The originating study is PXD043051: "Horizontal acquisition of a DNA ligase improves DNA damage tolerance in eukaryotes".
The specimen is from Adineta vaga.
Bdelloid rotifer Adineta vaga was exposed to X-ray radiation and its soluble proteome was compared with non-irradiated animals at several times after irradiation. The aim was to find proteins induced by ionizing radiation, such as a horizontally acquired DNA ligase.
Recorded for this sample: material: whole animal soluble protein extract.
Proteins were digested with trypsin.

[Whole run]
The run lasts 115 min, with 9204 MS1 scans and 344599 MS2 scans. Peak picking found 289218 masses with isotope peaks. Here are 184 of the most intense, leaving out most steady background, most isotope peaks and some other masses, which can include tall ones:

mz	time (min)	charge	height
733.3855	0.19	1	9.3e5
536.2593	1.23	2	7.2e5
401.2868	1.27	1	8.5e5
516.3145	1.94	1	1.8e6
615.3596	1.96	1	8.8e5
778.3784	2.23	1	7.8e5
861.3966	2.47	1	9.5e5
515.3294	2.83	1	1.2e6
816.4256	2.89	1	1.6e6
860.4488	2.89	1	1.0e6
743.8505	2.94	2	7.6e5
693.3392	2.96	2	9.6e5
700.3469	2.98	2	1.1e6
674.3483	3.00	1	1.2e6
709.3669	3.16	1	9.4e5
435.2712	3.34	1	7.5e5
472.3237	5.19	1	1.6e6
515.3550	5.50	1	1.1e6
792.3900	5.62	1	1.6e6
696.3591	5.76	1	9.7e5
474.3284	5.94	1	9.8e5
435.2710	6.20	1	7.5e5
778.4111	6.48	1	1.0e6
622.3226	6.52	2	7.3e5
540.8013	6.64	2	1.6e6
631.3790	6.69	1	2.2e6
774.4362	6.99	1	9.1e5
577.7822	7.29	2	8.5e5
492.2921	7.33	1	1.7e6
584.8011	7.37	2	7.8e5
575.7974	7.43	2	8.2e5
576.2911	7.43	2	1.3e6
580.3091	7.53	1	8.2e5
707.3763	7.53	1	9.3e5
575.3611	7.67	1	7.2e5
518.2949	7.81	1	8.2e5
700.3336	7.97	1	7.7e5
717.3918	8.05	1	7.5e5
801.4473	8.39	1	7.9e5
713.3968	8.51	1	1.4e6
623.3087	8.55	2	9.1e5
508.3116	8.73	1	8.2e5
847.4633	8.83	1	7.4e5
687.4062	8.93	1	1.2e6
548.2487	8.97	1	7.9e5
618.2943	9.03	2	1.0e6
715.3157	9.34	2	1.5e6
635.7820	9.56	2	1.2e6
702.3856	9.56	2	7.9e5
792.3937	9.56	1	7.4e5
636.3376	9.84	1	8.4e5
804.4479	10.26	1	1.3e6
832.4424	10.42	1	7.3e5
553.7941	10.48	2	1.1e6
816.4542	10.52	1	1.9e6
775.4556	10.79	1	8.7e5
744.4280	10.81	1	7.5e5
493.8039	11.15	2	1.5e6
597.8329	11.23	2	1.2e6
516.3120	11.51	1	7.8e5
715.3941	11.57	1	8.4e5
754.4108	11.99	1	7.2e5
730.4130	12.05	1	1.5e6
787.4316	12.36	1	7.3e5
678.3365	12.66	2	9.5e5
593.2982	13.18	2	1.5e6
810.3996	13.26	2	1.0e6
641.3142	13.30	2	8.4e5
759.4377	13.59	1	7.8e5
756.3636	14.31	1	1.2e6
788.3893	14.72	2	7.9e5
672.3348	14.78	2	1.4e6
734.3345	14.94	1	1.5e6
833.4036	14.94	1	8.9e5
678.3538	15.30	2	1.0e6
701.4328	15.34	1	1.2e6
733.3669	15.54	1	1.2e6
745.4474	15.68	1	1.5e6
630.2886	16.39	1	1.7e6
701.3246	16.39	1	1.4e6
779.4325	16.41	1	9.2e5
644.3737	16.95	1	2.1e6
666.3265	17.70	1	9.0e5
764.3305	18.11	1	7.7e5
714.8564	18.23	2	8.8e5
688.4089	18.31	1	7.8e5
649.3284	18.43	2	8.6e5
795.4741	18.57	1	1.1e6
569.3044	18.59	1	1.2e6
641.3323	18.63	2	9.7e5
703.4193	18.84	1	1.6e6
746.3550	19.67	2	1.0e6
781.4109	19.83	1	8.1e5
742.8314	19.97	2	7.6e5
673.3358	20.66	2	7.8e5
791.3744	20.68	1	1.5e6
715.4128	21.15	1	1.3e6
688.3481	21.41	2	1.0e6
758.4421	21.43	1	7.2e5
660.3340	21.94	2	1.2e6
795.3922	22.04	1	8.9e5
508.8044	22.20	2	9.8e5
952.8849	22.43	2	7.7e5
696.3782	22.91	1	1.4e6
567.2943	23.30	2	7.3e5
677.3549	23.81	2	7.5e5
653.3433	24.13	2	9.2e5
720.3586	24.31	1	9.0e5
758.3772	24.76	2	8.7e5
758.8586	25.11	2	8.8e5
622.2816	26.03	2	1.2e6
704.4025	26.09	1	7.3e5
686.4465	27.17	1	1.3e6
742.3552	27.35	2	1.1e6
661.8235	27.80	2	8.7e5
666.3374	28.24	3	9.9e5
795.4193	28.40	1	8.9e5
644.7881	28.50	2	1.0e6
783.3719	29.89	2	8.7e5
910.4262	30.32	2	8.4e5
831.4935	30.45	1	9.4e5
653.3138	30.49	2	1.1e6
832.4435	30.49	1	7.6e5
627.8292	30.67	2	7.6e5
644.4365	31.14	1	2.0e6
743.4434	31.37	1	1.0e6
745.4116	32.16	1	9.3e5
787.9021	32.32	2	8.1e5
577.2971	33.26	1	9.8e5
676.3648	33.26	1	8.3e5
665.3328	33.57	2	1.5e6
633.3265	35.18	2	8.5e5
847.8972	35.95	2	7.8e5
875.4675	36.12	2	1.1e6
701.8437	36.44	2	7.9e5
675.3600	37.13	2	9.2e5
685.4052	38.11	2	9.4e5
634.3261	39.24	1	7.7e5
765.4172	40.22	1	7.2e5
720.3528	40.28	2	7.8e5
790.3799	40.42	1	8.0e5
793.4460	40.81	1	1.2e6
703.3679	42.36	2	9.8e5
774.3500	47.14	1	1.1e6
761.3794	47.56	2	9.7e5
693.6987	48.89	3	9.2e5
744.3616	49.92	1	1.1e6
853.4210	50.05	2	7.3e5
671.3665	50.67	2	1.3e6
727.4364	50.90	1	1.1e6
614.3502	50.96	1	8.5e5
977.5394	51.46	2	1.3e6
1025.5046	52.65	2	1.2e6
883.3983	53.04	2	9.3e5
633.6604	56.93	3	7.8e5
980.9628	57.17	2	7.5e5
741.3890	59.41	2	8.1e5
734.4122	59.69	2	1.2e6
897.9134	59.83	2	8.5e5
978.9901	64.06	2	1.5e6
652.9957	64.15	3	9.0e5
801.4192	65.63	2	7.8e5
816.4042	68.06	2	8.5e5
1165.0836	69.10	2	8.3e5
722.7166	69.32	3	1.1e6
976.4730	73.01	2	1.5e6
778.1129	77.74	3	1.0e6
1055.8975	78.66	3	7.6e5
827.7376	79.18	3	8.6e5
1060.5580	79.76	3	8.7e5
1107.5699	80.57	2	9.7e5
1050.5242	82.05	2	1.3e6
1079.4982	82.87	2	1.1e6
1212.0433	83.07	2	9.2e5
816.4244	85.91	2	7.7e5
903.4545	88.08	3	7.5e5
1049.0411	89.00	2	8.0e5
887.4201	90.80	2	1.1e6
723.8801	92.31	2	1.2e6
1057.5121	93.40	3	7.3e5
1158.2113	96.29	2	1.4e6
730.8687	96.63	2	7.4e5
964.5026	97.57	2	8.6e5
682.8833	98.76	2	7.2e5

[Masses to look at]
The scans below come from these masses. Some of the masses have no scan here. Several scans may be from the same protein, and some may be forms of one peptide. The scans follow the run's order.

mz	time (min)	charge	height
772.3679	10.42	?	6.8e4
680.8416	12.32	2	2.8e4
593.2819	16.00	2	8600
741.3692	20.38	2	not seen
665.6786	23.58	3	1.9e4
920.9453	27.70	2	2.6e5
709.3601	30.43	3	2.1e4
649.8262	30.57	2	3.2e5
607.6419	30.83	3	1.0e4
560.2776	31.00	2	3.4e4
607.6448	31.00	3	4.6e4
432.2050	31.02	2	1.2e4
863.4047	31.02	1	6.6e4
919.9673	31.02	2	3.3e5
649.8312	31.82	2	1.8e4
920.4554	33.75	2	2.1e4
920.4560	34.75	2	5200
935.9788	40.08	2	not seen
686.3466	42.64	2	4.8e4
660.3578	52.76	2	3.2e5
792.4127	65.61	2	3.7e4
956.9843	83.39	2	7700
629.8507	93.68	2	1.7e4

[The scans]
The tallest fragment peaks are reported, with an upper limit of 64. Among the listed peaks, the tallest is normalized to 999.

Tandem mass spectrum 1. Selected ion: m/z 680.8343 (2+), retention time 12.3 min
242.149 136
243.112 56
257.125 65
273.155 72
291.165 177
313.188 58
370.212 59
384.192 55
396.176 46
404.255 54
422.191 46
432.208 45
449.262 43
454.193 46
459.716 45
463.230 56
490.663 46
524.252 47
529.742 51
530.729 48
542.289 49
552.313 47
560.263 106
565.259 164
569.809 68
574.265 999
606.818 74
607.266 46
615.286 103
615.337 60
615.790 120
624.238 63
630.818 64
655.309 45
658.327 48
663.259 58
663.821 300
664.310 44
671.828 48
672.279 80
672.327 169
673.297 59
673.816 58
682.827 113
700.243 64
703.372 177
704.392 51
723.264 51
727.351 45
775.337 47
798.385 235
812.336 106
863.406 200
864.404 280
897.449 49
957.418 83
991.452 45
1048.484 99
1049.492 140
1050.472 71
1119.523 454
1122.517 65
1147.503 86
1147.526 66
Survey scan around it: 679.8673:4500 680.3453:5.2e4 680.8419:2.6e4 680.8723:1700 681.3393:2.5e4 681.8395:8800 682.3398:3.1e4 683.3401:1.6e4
Best hit: LQAGQC[+57.0215]GNQIGSK
Confidence in the match: possible, 50%
Lower-ranked matches: IQAGQC[+57.0215]GNQIGSK - possible, 50%
The sequence fits with Ile and with Leu.
Source protein: Tubulin beta chain (VCS650_LOCUS13484, A0A814F3S2, Adineta steineri)
What each peak is, taking the likeliest candidate:
b2	242.149
int. QAG	257.125
y3-H2O	273.155
y3	291.165
b3	313.188
b4	370.212
y4	404.255
y8++	432.208
y11++	560.263
y12-H2O++	615.286
y12-NH3++	615.790
prec-H2O++	671.828
prec-NH3++	672.327
y7	703.372
b8-NH3	812.336
y8	863.406
b9	957.418
y9	991.452
y10	1048.484
y11	1119.523

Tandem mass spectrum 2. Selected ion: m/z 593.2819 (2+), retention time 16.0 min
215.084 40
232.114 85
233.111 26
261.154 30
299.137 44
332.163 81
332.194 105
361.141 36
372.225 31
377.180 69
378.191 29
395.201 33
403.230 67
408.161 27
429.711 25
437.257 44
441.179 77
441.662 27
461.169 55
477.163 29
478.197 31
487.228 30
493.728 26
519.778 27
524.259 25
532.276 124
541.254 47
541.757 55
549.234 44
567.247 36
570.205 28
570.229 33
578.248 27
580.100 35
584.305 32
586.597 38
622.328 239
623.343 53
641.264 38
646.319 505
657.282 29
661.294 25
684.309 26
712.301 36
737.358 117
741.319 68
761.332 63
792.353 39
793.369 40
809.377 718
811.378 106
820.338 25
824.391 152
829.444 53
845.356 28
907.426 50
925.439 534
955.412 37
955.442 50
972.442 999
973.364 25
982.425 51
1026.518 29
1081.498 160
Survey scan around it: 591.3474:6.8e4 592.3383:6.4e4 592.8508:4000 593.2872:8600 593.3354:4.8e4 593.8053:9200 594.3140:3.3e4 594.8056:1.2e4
Best hit: NVYYNEAAGGK
Confidence in the match: confident, 99%
Source protein: Tubulin beta chain (VCS650_LOCUS13484, A0A814F3S2, Adineta steineri)
What each peak is:
y3	261.154
y4	332.194
b3	377.180
y5	403.230
int. YYN	441.179
y6	532.276
y7	646.319
y8-NH3	792.353
y8	809.377
y9-NH3	955.412
y9	972.442
b9	982.425

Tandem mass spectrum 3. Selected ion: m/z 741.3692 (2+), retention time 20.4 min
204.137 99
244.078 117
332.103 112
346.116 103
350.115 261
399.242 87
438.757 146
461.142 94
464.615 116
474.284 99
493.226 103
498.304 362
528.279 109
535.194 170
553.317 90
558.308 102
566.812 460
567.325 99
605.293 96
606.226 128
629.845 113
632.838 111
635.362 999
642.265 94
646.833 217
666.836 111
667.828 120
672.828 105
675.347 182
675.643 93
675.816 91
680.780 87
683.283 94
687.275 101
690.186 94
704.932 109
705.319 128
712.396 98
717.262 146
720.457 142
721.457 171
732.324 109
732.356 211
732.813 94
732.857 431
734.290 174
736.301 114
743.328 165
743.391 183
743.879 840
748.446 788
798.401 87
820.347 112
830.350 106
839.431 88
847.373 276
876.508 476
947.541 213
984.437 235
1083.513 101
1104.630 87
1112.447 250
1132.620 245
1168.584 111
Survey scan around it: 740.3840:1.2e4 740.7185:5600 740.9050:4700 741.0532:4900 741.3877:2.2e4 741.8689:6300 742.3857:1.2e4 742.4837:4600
Best hit: REIVHIQAGQC[+57.0215]GN
Confidence in the match: possible, 50%
Lower-ranked matches: REIVHLQAGQC[+57.0215]GN - possible, 50%
The sequence fits with Ile and with Leu.
Source protein: Tubulin beta chain (VCS650_LOCUS13484, A0A814F3S2, Adineta steineri)
What each peak is, taking the likeliest candidate:
y3-H2O	332.103
int. GQC[+57.0215]	346.116
y3	350.115
b3	399.242
b7++	438.757
y4-NH3	461.142
b8++	474.284
b4	498.304
y5	535.194
b10-NH3++	558.308
b10++	566.812
y6	606.226
b5	635.362
b11++	646.833
b12-NH3++	666.836
b12++	675.347
y7-NH3	717.262
a6	720.457
prec-H2O++	732.356
prec-NH3++	732.857
y7	734.290
b6	748.446
y8-NH3	830.350
y8	847.373
b7	876.508
b8	947.541
y9	984.437
y10	1083.513
a10	1104.630
b10	1132.620

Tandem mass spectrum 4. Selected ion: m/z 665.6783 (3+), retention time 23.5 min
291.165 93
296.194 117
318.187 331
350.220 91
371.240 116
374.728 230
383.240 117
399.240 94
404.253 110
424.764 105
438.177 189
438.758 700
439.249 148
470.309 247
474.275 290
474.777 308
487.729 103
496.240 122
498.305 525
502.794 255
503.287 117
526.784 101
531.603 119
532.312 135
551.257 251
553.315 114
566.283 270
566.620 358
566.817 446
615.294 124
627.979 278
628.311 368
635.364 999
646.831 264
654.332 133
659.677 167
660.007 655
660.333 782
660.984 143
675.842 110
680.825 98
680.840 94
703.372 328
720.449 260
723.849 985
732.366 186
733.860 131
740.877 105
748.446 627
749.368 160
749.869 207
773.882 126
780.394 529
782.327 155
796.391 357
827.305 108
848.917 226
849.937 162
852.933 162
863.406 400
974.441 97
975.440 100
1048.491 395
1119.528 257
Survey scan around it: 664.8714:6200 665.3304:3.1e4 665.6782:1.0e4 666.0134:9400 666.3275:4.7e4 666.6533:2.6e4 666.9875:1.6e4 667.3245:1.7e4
Best hit: REIVHLQAGQC[+57.0215]GNQIGSK
Confidence in the match: possible, 50%
Lower-ranked matches: REIVHIQAGQC[+57.0215]GNQIGSK - possible, 50%
The sequence fits with Ile and with Leu.
Source protein: Tubulin beta chain (VCS650_LOCUS13484, A0A814F3S2, Adineta steineri)
What each peak is, taking the likeliest candidate:
y3	291.165
b5++	318.187
int. IVH	350.220
a3	371.240
b6++	374.728
b3	399.240
y4	404.253
b7++	438.758
a4	470.309
b8++	474.275
b8++ isotope	474.777
y9-NH3++	487.729
y9++	496.240
b4	498.305
b9++	502.794
y5	532.312
y11-H2O++	551.257
b10++	566.817
y12-H2O++	615.294
b5	635.364
b11++	646.831
prec-H2O+++	659.677
prec-NH3+++	660.007
y13++	680.840
y7	703.372
b13-NH3++	723.849
b13++	732.366
b6	748.446
y14++	749.368
y14++ isotope	749.869
b14++	796.391
b15++	852.933
y8	863.406
y9-NH3	974.441
y9-NH3 isotope	975.440
y10	1048.491
y11	1119.528

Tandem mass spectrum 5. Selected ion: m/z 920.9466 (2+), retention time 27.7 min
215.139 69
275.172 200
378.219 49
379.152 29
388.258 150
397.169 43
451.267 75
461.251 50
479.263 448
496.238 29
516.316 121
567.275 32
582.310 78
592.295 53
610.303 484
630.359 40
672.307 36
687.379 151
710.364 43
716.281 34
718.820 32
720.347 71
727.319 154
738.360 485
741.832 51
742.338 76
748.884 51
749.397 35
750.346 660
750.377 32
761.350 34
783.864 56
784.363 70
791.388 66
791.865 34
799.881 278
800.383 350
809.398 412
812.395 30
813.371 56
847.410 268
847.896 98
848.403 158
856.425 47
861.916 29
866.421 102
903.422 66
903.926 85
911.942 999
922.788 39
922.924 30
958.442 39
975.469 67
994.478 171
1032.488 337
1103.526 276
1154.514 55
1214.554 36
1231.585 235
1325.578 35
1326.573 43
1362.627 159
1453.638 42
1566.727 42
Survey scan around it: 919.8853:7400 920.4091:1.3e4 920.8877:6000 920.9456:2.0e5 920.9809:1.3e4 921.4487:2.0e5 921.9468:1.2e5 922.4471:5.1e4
Best hit: EIVHMQAGQC[+57.0215]GNQIGAK
Confidence in the match: confident, 99%
Source protein: a variant or close relative of Tubulin beta chain (VCS650_LOCUS13484, A0A814F3S2, Adineta steineri)
What each peak is:
a2	215.139
y3	275.172
y4	388.258
a4	451.267
b4-H2O	461.251
b4	479.263
int. VHMQ	496.238
y5	516.316
a5	582.310
b5-H2O	592.295
b5	610.303
y6	630.359
y7	687.379
a6	710.364
b6-H2O	720.347
b13++	727.319
b6	738.360
y14-NH3++	741.832
y14-NH3++ isotope	742.338
y14++	750.346
b14++	783.864
b14++ isotope	784.363
b7-H2O	791.388
y15++	799.881
y15++ isotope	800.383
b7	809.398
y8	847.410
b16++	847.896
b8-H2O	848.403
y16++	856.425
b8	866.421
prec-H2O++	911.942
y9-NH3	958.442
y9	975.469
b9	994.478
y10	1032.488
y11	1103.526
b10	1154.514
y12-NH3	1214.554
y12	1231.585
b12	1325.578
b12 isotope	1326.573
y13	1362.627
b13	1453.638
b14	1566.727

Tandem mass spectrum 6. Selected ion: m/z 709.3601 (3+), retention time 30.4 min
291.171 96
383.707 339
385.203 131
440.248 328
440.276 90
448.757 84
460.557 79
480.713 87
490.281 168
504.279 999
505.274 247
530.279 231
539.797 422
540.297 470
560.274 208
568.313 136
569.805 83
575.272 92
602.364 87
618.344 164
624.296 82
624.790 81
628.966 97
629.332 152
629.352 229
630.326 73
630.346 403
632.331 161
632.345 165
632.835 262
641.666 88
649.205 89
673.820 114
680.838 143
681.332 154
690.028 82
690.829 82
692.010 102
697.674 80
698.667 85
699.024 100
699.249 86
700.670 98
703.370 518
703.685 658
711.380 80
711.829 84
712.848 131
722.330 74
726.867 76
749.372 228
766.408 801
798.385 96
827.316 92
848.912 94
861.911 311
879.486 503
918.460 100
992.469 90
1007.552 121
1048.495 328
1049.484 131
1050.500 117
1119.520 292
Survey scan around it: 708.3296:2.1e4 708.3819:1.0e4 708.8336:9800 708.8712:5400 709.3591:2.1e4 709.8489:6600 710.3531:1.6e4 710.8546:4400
Best hit: MREIVHLQAGQC[+57.0215]GNQIGSK
Confidence in the match: possible, 50%
Lower-ranked matches: MREIVHIQAGQC[+57.0215]GNQIGSK - possible, 50%
The sequence fits with Ile and with Leu.
Source protein: Tubulin beta chain (VCS650_LOCUS13484, A0A814F3S2, Adineta steineri)
What each peak is, taking the likeliest candidate:
y3	291.171
b6++	383.707
b7++	440.248
b8++	504.279
b4	530.279
b9++	539.797
b9++ isotope	540.297
y11++	560.274
b10++	568.313
y12++	624.296
y6-NH3	629.332
b5	629.352
b11++	632.331
y13++	680.838
y7	703.370
prec-NH3+++	703.685
y14++	749.372
b6	766.408
b15++	861.911
b7	879.486
b16++	918.460
b8	1007.552
y10	1048.495
y11	1119.520

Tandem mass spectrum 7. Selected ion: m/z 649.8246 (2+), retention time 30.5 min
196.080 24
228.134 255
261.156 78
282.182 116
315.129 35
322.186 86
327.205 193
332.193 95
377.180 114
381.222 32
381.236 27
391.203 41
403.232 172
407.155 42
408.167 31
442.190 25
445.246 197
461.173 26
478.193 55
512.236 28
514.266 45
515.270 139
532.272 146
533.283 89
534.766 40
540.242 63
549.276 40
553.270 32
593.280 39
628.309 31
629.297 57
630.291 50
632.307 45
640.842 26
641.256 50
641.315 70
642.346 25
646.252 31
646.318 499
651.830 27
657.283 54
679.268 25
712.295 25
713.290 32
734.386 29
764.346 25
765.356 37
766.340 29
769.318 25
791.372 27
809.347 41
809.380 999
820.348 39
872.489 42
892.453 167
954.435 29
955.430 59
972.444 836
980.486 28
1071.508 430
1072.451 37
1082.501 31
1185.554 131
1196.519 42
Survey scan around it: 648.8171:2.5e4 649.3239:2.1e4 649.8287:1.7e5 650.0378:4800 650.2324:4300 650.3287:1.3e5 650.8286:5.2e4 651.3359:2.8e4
Compared with scan 2, the neutral mass is about 113.09 Da heavier. Recurring here: scan 2's y3, y4, y5, y6, y7, y8 and y9.
Best hit: INVYYNEAAGGK
Confidence in the match: confident, 99%
Source protein: Tubulin beta chain (VCS650_LOCUS13484, A0A814F3S2, Adineta steineri)
What each peak is:
b2	228.134
y3	261.156
int. NEA	315.129
b3	327.205
y4	332.193
int. NVY	377.180
y5	403.232
int. YNE	407.155
int. YNEA	478.193
y6-H2O	514.266
y6	532.272
int. NVYY	540.242
y11++	593.280
y7-H2O	628.309
y7-NH3	629.297
prec-NH3++	641.315
y7	646.318
y8-H2O	791.372
y8	809.380
y9-H2O	954.435
y9	972.444
y10	1071.508
y11	1185.554

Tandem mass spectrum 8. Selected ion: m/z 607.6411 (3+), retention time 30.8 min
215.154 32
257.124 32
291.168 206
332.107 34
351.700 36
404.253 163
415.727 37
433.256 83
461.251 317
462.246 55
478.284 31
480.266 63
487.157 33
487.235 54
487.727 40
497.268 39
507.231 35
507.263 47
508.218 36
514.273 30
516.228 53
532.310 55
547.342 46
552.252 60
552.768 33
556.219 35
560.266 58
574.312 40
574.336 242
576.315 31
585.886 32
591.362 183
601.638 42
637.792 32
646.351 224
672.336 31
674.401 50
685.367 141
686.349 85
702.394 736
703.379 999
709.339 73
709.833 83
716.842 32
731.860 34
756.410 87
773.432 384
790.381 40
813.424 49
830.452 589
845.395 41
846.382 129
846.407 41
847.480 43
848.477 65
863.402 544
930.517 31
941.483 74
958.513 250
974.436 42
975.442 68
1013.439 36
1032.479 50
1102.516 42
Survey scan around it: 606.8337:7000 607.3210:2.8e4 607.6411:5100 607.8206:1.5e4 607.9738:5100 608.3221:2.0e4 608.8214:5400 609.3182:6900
Best hit: [-18.0106]-EIVHLQAGQC[+57.0215]GNQIGSK
Confidence in the match: unlikely, 35%
Lower-ranked matches: [-18.0106]-EIVHIQAGQC[+57.0215]GNQIGSK - unlikely, 35%
The sequence fits with Ile and with Leu.
Source protein: Tubulin beta chain (VCS650_LOCUS13484, A0A814F3S2, Adineta steineri), if the peptide is right
What each peak is, taking the likeliest candidate:
int. QAG	257.124
y3	291.168
b6++	351.700
y4	404.253
b8++	415.727
a4	433.256
b4	461.251
y9-H2O++	487.235
y9-NH3++	487.727
y10-NH3++	516.228
y5	532.310
y11++	560.266
b5	574.336
prec-H2O+++	601.638
y6	646.351
a6	674.401
b6-NH3	685.367
y7-NH3	686.349
b6	702.394
y7	703.379
b13++	709.339
b7-NH3	756.410
b7	773.432
y15-NH3++	790.381
b8-NH3	813.424
b8	830.452
y8-H2O	845.395
y8-NH3	846.382
y8	863.402
a9	930.517
b9-NH3	941.483
b9	958.513
y9-NH3	974.436

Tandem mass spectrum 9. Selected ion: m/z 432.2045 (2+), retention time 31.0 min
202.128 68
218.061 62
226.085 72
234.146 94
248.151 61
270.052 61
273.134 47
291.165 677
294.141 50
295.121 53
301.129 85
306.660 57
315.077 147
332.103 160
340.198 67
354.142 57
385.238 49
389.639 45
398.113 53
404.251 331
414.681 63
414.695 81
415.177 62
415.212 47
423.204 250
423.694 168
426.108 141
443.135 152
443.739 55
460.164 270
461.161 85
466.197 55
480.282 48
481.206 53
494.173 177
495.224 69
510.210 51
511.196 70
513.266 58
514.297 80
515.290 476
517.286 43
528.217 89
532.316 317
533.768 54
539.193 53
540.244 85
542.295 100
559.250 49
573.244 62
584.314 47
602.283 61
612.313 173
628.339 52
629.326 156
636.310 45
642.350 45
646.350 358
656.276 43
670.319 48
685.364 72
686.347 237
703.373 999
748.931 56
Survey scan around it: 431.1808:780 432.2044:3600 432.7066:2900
Best hit: C[+57.0215]GNQIGSK
Confidence in the match: confident, 99%
Source protein: Tubulin beta chain (VCS650_LOCUS13484, A0A814F3S2, Adineta steineri)
What each peak is:
b2	218.061
y2	234.146
y3	291.165
b3-NH3	315.077
b3	332.103
y4	404.251
prec-H2O++	423.204
prec-NH3++	423.694
b4-NH3	443.135
b4	460.164
y5-H2O	514.297
y5-NH3	515.290
y5	532.316
b5	573.244
y6-H2O	628.339
y6-NH3	629.326
y6	646.350
y7-H2O	685.364
y7-NH3	686.347
y7	703.373

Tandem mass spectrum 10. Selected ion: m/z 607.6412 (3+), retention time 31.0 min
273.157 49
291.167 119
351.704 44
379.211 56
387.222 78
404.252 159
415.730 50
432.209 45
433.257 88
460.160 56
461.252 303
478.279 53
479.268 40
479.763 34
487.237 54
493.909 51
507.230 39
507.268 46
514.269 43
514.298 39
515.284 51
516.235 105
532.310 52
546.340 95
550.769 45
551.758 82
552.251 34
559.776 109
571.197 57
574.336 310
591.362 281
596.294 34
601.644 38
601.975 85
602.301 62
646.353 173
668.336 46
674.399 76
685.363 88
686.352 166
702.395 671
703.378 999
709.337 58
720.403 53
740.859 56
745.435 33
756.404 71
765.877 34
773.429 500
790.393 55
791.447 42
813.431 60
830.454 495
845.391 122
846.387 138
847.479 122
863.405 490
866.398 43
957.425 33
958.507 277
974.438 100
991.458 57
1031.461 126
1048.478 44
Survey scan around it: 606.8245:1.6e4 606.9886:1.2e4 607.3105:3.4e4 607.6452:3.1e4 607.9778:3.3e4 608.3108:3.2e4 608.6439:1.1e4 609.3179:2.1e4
Best hit: not identified

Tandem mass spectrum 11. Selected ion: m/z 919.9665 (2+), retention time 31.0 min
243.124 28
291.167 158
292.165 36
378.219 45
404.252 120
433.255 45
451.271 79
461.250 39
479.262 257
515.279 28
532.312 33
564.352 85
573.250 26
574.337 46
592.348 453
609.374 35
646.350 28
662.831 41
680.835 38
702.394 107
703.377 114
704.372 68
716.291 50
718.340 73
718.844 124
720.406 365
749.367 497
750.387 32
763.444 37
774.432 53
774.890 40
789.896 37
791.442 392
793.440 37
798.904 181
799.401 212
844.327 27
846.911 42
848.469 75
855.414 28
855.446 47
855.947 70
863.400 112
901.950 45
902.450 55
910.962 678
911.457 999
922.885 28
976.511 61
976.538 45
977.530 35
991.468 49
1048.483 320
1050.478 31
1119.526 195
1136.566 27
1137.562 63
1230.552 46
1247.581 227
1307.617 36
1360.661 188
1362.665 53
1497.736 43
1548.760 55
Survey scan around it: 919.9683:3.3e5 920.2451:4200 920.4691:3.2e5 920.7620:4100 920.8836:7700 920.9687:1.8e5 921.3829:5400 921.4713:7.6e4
Best hit: EIVHLQAGQC[+57.0215]GNQIGSK
Confidence in the match: possible, 50%
Lower-ranked matches: EIVHIQAGQC[+57.0215]GNQIGSK - possible, 50%
The sequence fits with Ile and with Leu.
Source protein: Tubulin beta chain (VCS650_LOCUS13484, A0A814F3S2, Adineta steineri)
What each peak is, taking the likeliest candidate:
y3	291.167
y4	404.252
b4-H2O	461.250
b4	479.262
y5-NH3	515.279
y5	532.312
a5	564.352
b5-H2O	574.337
b5	592.348
y6	646.350
y13++	680.835
b6-H2O	702.394
y7	703.377
b13++	718.340
b13++ isotope	718.844
b6	720.406
y14++	749.367
a7	763.444
b14++	774.890
y15-H2O++	789.896
b7	791.442
y15++	798.904
y15++ isotope	799.401
b16++	846.911
b8	848.469
y16++	855.446
y16++ isotope	855.947
y8	863.400
prec-H2O++	910.962
prec-NH3++	911.457
b9	976.511
y9	991.468
y10	1048.483
y11	1119.526
b10	1136.566
y12-NH3	1230.552
y12	1247.581
b12	1307.617
y13	1360.661
y14	1497.736
b14	1548.760

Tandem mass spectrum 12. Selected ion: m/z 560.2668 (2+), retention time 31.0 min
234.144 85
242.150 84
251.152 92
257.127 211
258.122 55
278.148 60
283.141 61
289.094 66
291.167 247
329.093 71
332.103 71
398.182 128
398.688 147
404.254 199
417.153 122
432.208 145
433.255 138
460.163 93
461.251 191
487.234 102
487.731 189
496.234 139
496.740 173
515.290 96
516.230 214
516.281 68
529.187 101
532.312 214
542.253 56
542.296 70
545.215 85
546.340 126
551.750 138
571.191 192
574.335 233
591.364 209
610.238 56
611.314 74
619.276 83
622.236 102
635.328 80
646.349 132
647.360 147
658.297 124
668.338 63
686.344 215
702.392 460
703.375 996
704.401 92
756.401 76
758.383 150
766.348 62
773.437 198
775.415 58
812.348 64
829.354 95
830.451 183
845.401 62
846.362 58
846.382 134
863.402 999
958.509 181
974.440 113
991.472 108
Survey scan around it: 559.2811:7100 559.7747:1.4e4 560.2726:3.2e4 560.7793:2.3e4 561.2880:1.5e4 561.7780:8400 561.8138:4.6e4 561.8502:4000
Compared with scan 9, the neutral mass is about 256.12 Da heavier. The two peak together, so the shorter may have broken off the longer in the ion source. Recurring here: that scan's y2, y3, y4, y5, y6 and y7. Shifted by that mass: scan 9's b5 to 829.354 (b8 here).
Best hit: AGQC[+57.0215]GNQIGSK
Confidence in the match: confident, 99%
Source protein: Tubulin beta chain (VCS650_LOCUS13484, A0A814F3S2, Adineta steineri)
What each peak is:
y2	234.144
int. QI	242.150
b3	257.127
y3	291.167
int. C[+57.0215]GN	332.103
y4	404.254
b4	417.153
y8++	432.208
int. QC[+57.0215]GN	460.163
y9-H2O++	487.234
y9-NH3++	487.731
y9++	496.234
y9++ isotope	496.740
y5-NH3	515.290
y10-NH3++	516.230
y5	532.312
prec-NH3++	551.750
b6-NH3	571.191
y6	646.349
y7-NH3	686.344
y7	703.375
b8-NH3	812.348
b8	829.354
y8-H2O	845.401
y8-NH3	846.382
y8	863.402
y9-NH3	974.440
y9	991.472

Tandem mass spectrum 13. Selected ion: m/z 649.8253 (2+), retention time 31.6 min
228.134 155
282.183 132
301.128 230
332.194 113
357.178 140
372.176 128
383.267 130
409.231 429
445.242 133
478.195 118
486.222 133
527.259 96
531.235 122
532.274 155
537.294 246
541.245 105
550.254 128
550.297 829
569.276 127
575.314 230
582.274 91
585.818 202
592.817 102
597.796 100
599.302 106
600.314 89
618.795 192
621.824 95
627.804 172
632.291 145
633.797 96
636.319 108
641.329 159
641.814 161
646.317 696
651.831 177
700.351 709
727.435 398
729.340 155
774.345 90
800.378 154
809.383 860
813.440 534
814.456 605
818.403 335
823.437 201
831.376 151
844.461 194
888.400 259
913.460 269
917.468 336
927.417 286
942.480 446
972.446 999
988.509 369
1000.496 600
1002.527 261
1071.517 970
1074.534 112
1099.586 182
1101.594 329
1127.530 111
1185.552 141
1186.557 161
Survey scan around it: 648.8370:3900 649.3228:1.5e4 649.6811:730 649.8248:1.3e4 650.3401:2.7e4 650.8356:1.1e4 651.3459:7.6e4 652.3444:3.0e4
Same precursor as scan 7. Recurring here: scan 7's b2, y4, y6, y7, y8, y9, y10 and y11.
Best hit: INVYYNEAAGGK
Confidence in the match: confident, 99%
Source protein: Tubulin beta chain (VCS650_LOCUS13484, A0A814F3S2, Adineta steineri)
What each peak is:
b2	228.134
y4	332.194
int. YNEA	478.195
y10-H2O++	527.259
y6	532.274
y7	646.317
y8	809.383
y9	972.446
y10	1071.517
y11	1185.552
y11 isotope	1186.557
Another precursor seems to contribute: VVLAVDQAQTGAK, charge 2, m/z 650.37; its peaks: b4 383.267, y6 575.314, y8 818.403, y9 917.468, y10 988.509, y11 1101.594

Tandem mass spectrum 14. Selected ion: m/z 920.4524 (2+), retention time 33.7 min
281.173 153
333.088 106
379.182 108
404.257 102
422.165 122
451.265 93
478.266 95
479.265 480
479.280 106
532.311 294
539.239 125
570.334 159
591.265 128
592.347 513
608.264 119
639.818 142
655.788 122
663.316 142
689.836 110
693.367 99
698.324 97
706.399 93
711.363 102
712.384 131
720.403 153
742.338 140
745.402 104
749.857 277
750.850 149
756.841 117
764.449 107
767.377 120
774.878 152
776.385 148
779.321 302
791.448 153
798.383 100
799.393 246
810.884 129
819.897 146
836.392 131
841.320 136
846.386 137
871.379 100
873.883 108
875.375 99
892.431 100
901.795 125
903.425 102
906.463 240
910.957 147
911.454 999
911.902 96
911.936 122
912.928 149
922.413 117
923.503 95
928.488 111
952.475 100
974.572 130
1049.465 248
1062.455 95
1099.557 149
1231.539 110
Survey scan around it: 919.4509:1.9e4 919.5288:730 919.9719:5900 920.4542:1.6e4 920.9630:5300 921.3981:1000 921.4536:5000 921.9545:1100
Best hit: EIVHLQAGQC[+57.0215]GN[+0.9840]QIGSK
Confidence in the match: likely, 65%
Lower-ranked matches: EIVHLQAGQ[+0.9840]C[+57.0215]GNQIGSK - unlikely, 10%; EIVHIQAGQ[+0.9840]C[+57.0215]GNQIGSK - unlikely, 10%
Source protein: Tubulin beta chain (VCS650_LOCUS13484, A0A814F3S2, Adineta steineri)
What each peak is, taking the likeliest candidate:
int. C[+57.0215]GN[+0.9840]	333.088
y4	404.257
a4	451.265
b4	479.265
y5	532.311
b5	592.347
b6	720.403
y14++	749.857
b7	791.448
y15++	799.393
y8-H2O	846.386
prec-H2O++	911.454
prec-NH3++	911.936
y10	1049.465
y12-NH3	1231.539

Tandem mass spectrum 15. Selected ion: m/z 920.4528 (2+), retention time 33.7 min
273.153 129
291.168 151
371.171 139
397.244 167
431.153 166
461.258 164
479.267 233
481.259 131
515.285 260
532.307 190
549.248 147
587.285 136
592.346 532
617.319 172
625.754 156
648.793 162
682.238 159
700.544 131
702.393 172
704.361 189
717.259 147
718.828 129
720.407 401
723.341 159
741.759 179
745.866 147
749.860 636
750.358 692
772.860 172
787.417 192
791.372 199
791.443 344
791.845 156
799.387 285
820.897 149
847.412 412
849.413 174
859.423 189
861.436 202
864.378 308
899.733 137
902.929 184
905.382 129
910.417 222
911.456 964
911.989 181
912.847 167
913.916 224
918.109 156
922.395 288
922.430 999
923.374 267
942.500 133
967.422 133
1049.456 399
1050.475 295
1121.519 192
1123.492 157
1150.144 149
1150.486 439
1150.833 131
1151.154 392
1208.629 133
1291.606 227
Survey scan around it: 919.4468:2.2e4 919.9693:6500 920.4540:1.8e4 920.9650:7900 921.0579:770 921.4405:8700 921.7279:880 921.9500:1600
Best hit: EIVHLQAGQC[+57.0215]GN[+0.9840]QIGSK
Confidence in the match: possible, 45%
Lower-ranked matches: EIVHIQAGQC[+57.0215]GN[+0.9840]QIGSK - possible, 45%
The sequence fits with Ile and with Leu.
Source protein: Tubulin beta chain (VCS650_LOCUS13484, A0A814F3S2, Adineta steineri)
What each peak is, taking the likeliest candidate:
y3-H2O	273.153
y3	291.168
b4-H2O	461.258
b4	479.267
y5-NH3	515.285
y5	532.307
b5	592.346
b6-H2O	702.393
y7	704.361
b13++	718.828
b6	720.407
y14++	749.860
y14++ isotope	750.358
b7	791.443
y15++	799.387
b16++	847.412
y8	864.378
prec-H2O++	911.456
y10	1049.456

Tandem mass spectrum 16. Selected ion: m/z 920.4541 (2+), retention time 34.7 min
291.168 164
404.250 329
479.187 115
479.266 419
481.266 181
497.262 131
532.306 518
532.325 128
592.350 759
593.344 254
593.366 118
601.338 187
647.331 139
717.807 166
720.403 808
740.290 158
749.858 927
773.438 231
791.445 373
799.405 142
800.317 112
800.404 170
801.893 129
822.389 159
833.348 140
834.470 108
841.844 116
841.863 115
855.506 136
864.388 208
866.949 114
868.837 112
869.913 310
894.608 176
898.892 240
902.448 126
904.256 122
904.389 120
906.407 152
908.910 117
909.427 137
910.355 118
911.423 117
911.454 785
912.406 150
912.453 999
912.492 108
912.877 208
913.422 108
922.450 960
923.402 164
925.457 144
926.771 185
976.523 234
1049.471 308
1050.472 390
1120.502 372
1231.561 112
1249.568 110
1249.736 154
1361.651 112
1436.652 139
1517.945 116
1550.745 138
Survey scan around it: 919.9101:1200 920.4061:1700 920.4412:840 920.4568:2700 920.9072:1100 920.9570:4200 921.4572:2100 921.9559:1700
Best hit: EIVHLQAGQC[+57.0215]GN[+0.9840]QIGSK
Confidence in the match: possible, 45%
Lower-ranked matches: EIVHIQAGQC[+57.0215]GN[+0.9840]QIGSK - possible, 45%; EIVHLQAGQC[+57.0215]GNQ[+0.9840]IGSK - unlikely, 10%
Source protein: Tubulin beta chain (VCS650_LOCUS13484, A0A814F3S2, Adineta steineri)
What each peak is, taking the likeliest candidate:
y3	291.168
y4	404.250
b4	479.266
y5	532.306
b5	592.350
y6	647.331
b6	720.403
y14++	749.858
b7-H2O	773.438
b7	791.445
y15++	799.405
y8	864.388
prec-H2O++	911.454
b9	976.523
y10	1049.471
y10 isotope	1050.472
y11	1120.502
y12-NH3	1231.561
y13	1361.651
b13	1436.652

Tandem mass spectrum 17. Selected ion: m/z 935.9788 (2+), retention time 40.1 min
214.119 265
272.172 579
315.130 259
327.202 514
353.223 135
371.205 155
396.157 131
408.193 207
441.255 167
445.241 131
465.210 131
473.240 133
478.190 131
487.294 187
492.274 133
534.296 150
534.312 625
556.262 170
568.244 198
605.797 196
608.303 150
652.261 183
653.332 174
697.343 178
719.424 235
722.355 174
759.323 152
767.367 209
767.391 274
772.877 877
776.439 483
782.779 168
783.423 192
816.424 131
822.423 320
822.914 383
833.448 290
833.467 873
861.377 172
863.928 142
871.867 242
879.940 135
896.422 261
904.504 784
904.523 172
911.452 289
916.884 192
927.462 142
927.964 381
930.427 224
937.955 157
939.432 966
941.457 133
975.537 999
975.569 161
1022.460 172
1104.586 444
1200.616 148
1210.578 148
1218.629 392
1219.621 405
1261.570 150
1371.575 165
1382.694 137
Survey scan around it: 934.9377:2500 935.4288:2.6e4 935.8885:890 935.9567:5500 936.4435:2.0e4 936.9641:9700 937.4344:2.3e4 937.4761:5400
Compared with scan 13, the neutral mass is about 572.31 Da heavier. Moved by the same mass: that scan's y4 to 904.504 (y8 here), y6 to 1104.586 (y10 here), y7 to 1218.629 (y11 here).
Best hit: INVYYNEAAGGK[+57.0215]YVPR
Confidence in the match: likely, 75%
Source protein: Tubulin beta chain (VCS650_LOCUS13484, A0A814F3S2, Adineta steineri), if the peptide is right
What each peak is:
int. NV	214.119
y2	272.172
int. NEA	315.130
b3	327.202
int. AGGK[+57.0215]	371.205
b4-NH3	473.240
y4	534.296
b5	653.332
y5	719.424
b6	767.367
y13++	772.877
y6	776.439
y7-NH3	816.424
y14++	822.423
y7	833.467
b7	896.422
y8	904.504
prec-NH3++	927.462
y9	975.537
y10	1104.586
y11-H2O	1200.616
y11	1218.629

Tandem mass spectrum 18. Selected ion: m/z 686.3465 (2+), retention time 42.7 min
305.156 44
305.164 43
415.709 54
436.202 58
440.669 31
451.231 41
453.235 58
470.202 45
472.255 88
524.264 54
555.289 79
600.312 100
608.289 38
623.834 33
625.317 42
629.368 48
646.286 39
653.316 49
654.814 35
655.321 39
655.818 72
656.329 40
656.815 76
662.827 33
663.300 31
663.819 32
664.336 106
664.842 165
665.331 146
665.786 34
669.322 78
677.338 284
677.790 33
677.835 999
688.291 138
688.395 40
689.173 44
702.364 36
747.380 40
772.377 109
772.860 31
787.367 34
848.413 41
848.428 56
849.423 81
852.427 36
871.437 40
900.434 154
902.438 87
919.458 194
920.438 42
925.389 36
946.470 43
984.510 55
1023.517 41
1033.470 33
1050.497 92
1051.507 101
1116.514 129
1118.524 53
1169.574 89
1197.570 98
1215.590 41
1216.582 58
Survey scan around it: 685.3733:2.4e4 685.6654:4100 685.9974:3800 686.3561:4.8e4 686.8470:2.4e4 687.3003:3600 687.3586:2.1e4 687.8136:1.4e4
Best hit: RVSEQFTAMFR
Confidence in the match: confident, 99%
Source protein: a variant or close relative of Tubulin beta chain (VCS650_LOCUS13484, A0A814F3S2, Adineta steineri)
What each peak is:
y2-NH3	305.164
b7-H2O++	415.709
y3-NH3	436.202
b8-H2O++	451.231
y3	453.235
b4	472.255
y4	524.264
b5	600.312
y10++	608.289
y5	625.317
prec-H2O++	677.338
prec-NH3++	677.835
b6	747.380
y6	772.377
b7	848.428
y7	900.434
b8-NH3	902.438
b8	919.458
b9-NH3	1033.470
b9	1050.497
b9 isotope	1051.507
y9	1116.514
a10	1169.574
b10	1197.570
y10	1215.590

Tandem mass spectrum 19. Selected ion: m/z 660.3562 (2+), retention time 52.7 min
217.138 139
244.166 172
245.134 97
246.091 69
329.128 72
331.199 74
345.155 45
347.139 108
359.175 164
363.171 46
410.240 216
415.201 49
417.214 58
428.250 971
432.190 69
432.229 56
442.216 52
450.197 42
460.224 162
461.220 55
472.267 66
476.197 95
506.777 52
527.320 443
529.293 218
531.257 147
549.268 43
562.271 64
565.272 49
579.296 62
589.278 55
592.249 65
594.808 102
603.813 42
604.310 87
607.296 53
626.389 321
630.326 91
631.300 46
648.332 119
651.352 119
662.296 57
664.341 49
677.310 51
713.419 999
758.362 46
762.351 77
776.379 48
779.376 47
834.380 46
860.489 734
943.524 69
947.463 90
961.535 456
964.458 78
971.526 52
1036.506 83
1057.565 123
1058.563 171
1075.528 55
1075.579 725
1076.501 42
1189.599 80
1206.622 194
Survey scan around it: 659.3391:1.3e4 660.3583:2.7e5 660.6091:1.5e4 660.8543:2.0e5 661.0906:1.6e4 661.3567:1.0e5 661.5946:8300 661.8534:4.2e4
Best hit: IMNTFSVVPSPK
Confidence in the match: confident, 99%
Source protein: a variant or close relative of Tubulin beta chain (VCS650_LOCUS13484, A0A814F3S2, Adineta steineri)
What each peak is:
a2	217.138
y2	244.166
b2	245.134
int. MN	246.091
int. MNT-H2O	329.128
y3	331.199
int. MNT	347.139
b3	359.175
y4-H2O	410.240
y4	428.250
a4	432.229
b4-H2O	442.216
int. NTFS	450.197
b4	460.224
y9-H2O++	472.267
y5	527.320
y10-H2O++	529.293
a5	579.296
b5-H2O	589.278
y11-H2O++	594.808
y11++	603.813
b5	607.296
y6	626.389
prec-H2O++	651.352
y7	713.419
y8	860.489
y9-H2O	943.524
y9	961.535
y10-H2O	1057.565
y10-NH3	1058.563
y10	1075.579
y11-NH3	1189.599
y11	1206.622

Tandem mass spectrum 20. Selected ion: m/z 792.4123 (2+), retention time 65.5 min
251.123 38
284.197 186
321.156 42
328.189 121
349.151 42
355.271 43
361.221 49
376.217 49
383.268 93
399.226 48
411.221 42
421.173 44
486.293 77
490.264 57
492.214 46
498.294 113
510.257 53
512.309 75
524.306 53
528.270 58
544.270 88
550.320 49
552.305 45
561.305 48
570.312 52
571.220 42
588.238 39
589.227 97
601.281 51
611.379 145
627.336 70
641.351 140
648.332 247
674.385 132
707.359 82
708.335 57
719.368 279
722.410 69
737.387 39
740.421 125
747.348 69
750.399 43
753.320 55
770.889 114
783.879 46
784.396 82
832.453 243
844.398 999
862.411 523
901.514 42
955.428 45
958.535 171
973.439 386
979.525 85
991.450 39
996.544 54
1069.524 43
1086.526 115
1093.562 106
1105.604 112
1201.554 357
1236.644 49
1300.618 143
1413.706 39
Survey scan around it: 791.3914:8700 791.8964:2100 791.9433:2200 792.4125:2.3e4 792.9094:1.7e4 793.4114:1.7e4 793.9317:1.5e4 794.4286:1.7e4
Best hit: AVLVDLEPGT[-18.0106]MDSVR
Confidence in the match: possible, 40%
Lower-ranked matches: AVLVDLEPGTMD[-18.0106]SVR - unlikely, 25%
The doubt is over which residue is modified.
Source protein: Tubulin beta chain (VCS650_LOCUS13484, A0A814F3S2, Adineta steineri), if the peptide is right
What each peak is, taking the likeliest candidate:
b3	284.197
int. LVD	328.189
a4	355.271
y3	361.221
b4	383.268
b5	498.294
int. PGT[-18.0106]MDS	571.220
y11++	601.281
b6	611.379
y13++	707.359
b7-H2O	722.410
b7	740.421
y7	747.348
y8	844.398
y9-H2O	955.428
y9	973.439
y10	1086.526
y11	1201.554
y12	1300.618
y13	1413.706

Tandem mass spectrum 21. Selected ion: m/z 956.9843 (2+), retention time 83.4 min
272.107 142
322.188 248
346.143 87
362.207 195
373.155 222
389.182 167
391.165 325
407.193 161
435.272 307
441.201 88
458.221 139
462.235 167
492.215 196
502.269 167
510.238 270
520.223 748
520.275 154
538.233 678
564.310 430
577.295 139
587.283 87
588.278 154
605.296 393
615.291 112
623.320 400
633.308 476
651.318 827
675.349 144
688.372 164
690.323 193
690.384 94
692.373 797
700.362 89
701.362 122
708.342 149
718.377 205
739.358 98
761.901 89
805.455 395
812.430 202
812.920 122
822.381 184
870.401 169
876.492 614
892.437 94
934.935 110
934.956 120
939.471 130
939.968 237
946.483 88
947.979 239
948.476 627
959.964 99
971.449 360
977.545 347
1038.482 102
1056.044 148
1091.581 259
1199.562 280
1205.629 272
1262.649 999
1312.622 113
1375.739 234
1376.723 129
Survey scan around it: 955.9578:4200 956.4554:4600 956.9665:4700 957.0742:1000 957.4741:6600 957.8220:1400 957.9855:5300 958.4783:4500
Best hit: no reliable match

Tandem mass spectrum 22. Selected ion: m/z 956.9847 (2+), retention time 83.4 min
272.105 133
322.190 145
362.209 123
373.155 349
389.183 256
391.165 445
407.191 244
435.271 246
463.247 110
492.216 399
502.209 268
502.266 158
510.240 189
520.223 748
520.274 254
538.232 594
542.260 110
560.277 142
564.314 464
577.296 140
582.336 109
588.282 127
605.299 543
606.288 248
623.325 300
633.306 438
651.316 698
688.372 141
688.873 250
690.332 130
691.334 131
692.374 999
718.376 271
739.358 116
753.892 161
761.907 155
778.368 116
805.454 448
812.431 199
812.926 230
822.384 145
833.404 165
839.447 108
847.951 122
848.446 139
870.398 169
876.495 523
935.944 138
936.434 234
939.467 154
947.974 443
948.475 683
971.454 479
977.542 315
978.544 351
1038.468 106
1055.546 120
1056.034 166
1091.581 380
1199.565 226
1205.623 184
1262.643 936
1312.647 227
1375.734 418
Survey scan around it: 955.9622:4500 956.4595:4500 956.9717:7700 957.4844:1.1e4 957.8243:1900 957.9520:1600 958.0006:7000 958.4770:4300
Best hit: none found

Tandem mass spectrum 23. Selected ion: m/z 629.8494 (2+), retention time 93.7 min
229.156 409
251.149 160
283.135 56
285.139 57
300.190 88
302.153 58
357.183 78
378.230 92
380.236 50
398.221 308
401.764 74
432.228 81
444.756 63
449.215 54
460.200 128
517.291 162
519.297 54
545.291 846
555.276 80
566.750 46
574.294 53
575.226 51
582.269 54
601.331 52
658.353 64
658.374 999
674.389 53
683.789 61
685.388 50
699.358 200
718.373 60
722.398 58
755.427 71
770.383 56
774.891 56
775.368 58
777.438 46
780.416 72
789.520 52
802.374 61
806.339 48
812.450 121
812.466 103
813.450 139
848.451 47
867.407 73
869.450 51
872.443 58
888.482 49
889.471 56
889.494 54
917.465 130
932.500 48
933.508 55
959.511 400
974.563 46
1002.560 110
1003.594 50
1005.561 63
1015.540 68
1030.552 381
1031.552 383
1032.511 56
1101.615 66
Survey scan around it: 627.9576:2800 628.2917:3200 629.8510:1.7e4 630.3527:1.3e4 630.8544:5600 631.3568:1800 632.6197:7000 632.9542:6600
Best hit: LHFFIPGFAPL
Confidence in the match: confident, 99%
Source protein: a variant or close relative of Tubulin beta chain (VCS650_LOCUS13484, A0A814F3S2, Adineta steineri)
What each peak is:
y2	229.156
b2	251.149
y3	300.190
int. PGF	302.153
b3	398.221
a4	517.291
b4	545.291
y6	601.331
b5	658.374
b6	755.427
b7	812.450
b8	959.511
a9	1002.560
b9	1030.552
b9 isotope	1031.552

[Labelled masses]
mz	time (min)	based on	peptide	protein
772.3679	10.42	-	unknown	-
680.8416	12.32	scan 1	LQAGQC[+57.0215]GNQIGSK (I or L uncertain)	Tubulin beta chain (A0A814F3S2)
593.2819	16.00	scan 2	NVYYNEAAGGK	Tubulin beta chain (A0A814F3S2)
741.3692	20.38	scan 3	REIVHIQAGQC[+57.0215]GN (I or L uncertain)	Tubulin beta chain (A0A814F3S2)
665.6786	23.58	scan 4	REIVHLQAGQC[+57.0215]GNQIGSK (I or L uncertain)	Tubulin beta chain (A0A814F3S2)
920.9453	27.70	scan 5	EIVHMQAGQC[+57.0215]GNQIGAK	a variant or close relative of Tubulin beta chain (A0A814F3S2)
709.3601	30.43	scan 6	MREIVHLQAGQC[+57.0215]GNQIGSK (I or L uncertain)	Tubulin beta chain (A0A814F3S2)
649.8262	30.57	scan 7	INVYYNEAAGGK	Tubulin beta chain (A0A814F3S2)
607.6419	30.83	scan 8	[-18.0106]-EIVHLQAGQC[+57.0215]GNQIGSK (only a guess)	Tubulin beta chain (A0A814F3S2), if the peptide is right
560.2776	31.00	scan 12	AGQC[+57.0215]GNQIGSK	Tubulin beta chain (A0A814F3S2)
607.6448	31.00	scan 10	unknown	-
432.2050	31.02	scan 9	C[+57.0215]GNQIGSK	Tubulin beta chain (A0A814F3S2)
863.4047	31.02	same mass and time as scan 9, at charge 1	C[+57.0215]GNQIGSK	Tubulin beta chain (A0A814F3S2)
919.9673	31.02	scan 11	EIVHLQAGQC[+57.0215]GNQIGSK (I or L uncertain)	Tubulin beta chain (A0A814F3S2)
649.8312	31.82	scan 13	INVYYNEAAGGK	Tubulin beta chain (A0A814F3S2)
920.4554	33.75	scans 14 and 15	EIVHLQAGQC[+57.0215]GN[+0.9840]QIGSK (site uncertain)	Tubulin beta chain (A0A814F3S2)
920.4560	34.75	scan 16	EIVHLQAGQC[+57.0215]GN[+0.9840]QIGSK (site uncertain)	Tubulin beta chain (A0A814F3S2)
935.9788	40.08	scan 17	INVYYNEAAGGK[+57.0215]YVPR (uncertain)	Tubulin beta chain (A0A814F3S2), if the peptide is right
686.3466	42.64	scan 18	RVSEQFTAMFR	a variant or close relative of Tubulin beta chain (A0A814F3S2)
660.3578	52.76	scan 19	IMNTFSVVPSPK	a variant or close relative of Tubulin beta chain (A0A814F3S2)
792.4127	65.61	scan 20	AVLVDLEPGT[-18.0106]MDSVR (only a guess)	Tubulin beta chain (A0A814F3S2), if the peptide is right
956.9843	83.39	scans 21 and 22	unknown	-
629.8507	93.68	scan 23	LHFFIPGFAPL	a variant or close relative of Tubulin beta chain (A0A814F3S2)

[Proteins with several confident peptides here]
- Scans 1, 2, 3, 4, 5, 6, 7, 9, 11, 12, 13, 14, 15, 16, 18, 19 and 23: 13 peptides of Tubulin beta chain (VCS650_LOCUS13484, A0A814F3S2, Adineta steineri) or of its close relatives. Scans 8, 17 and 20 may belong here too.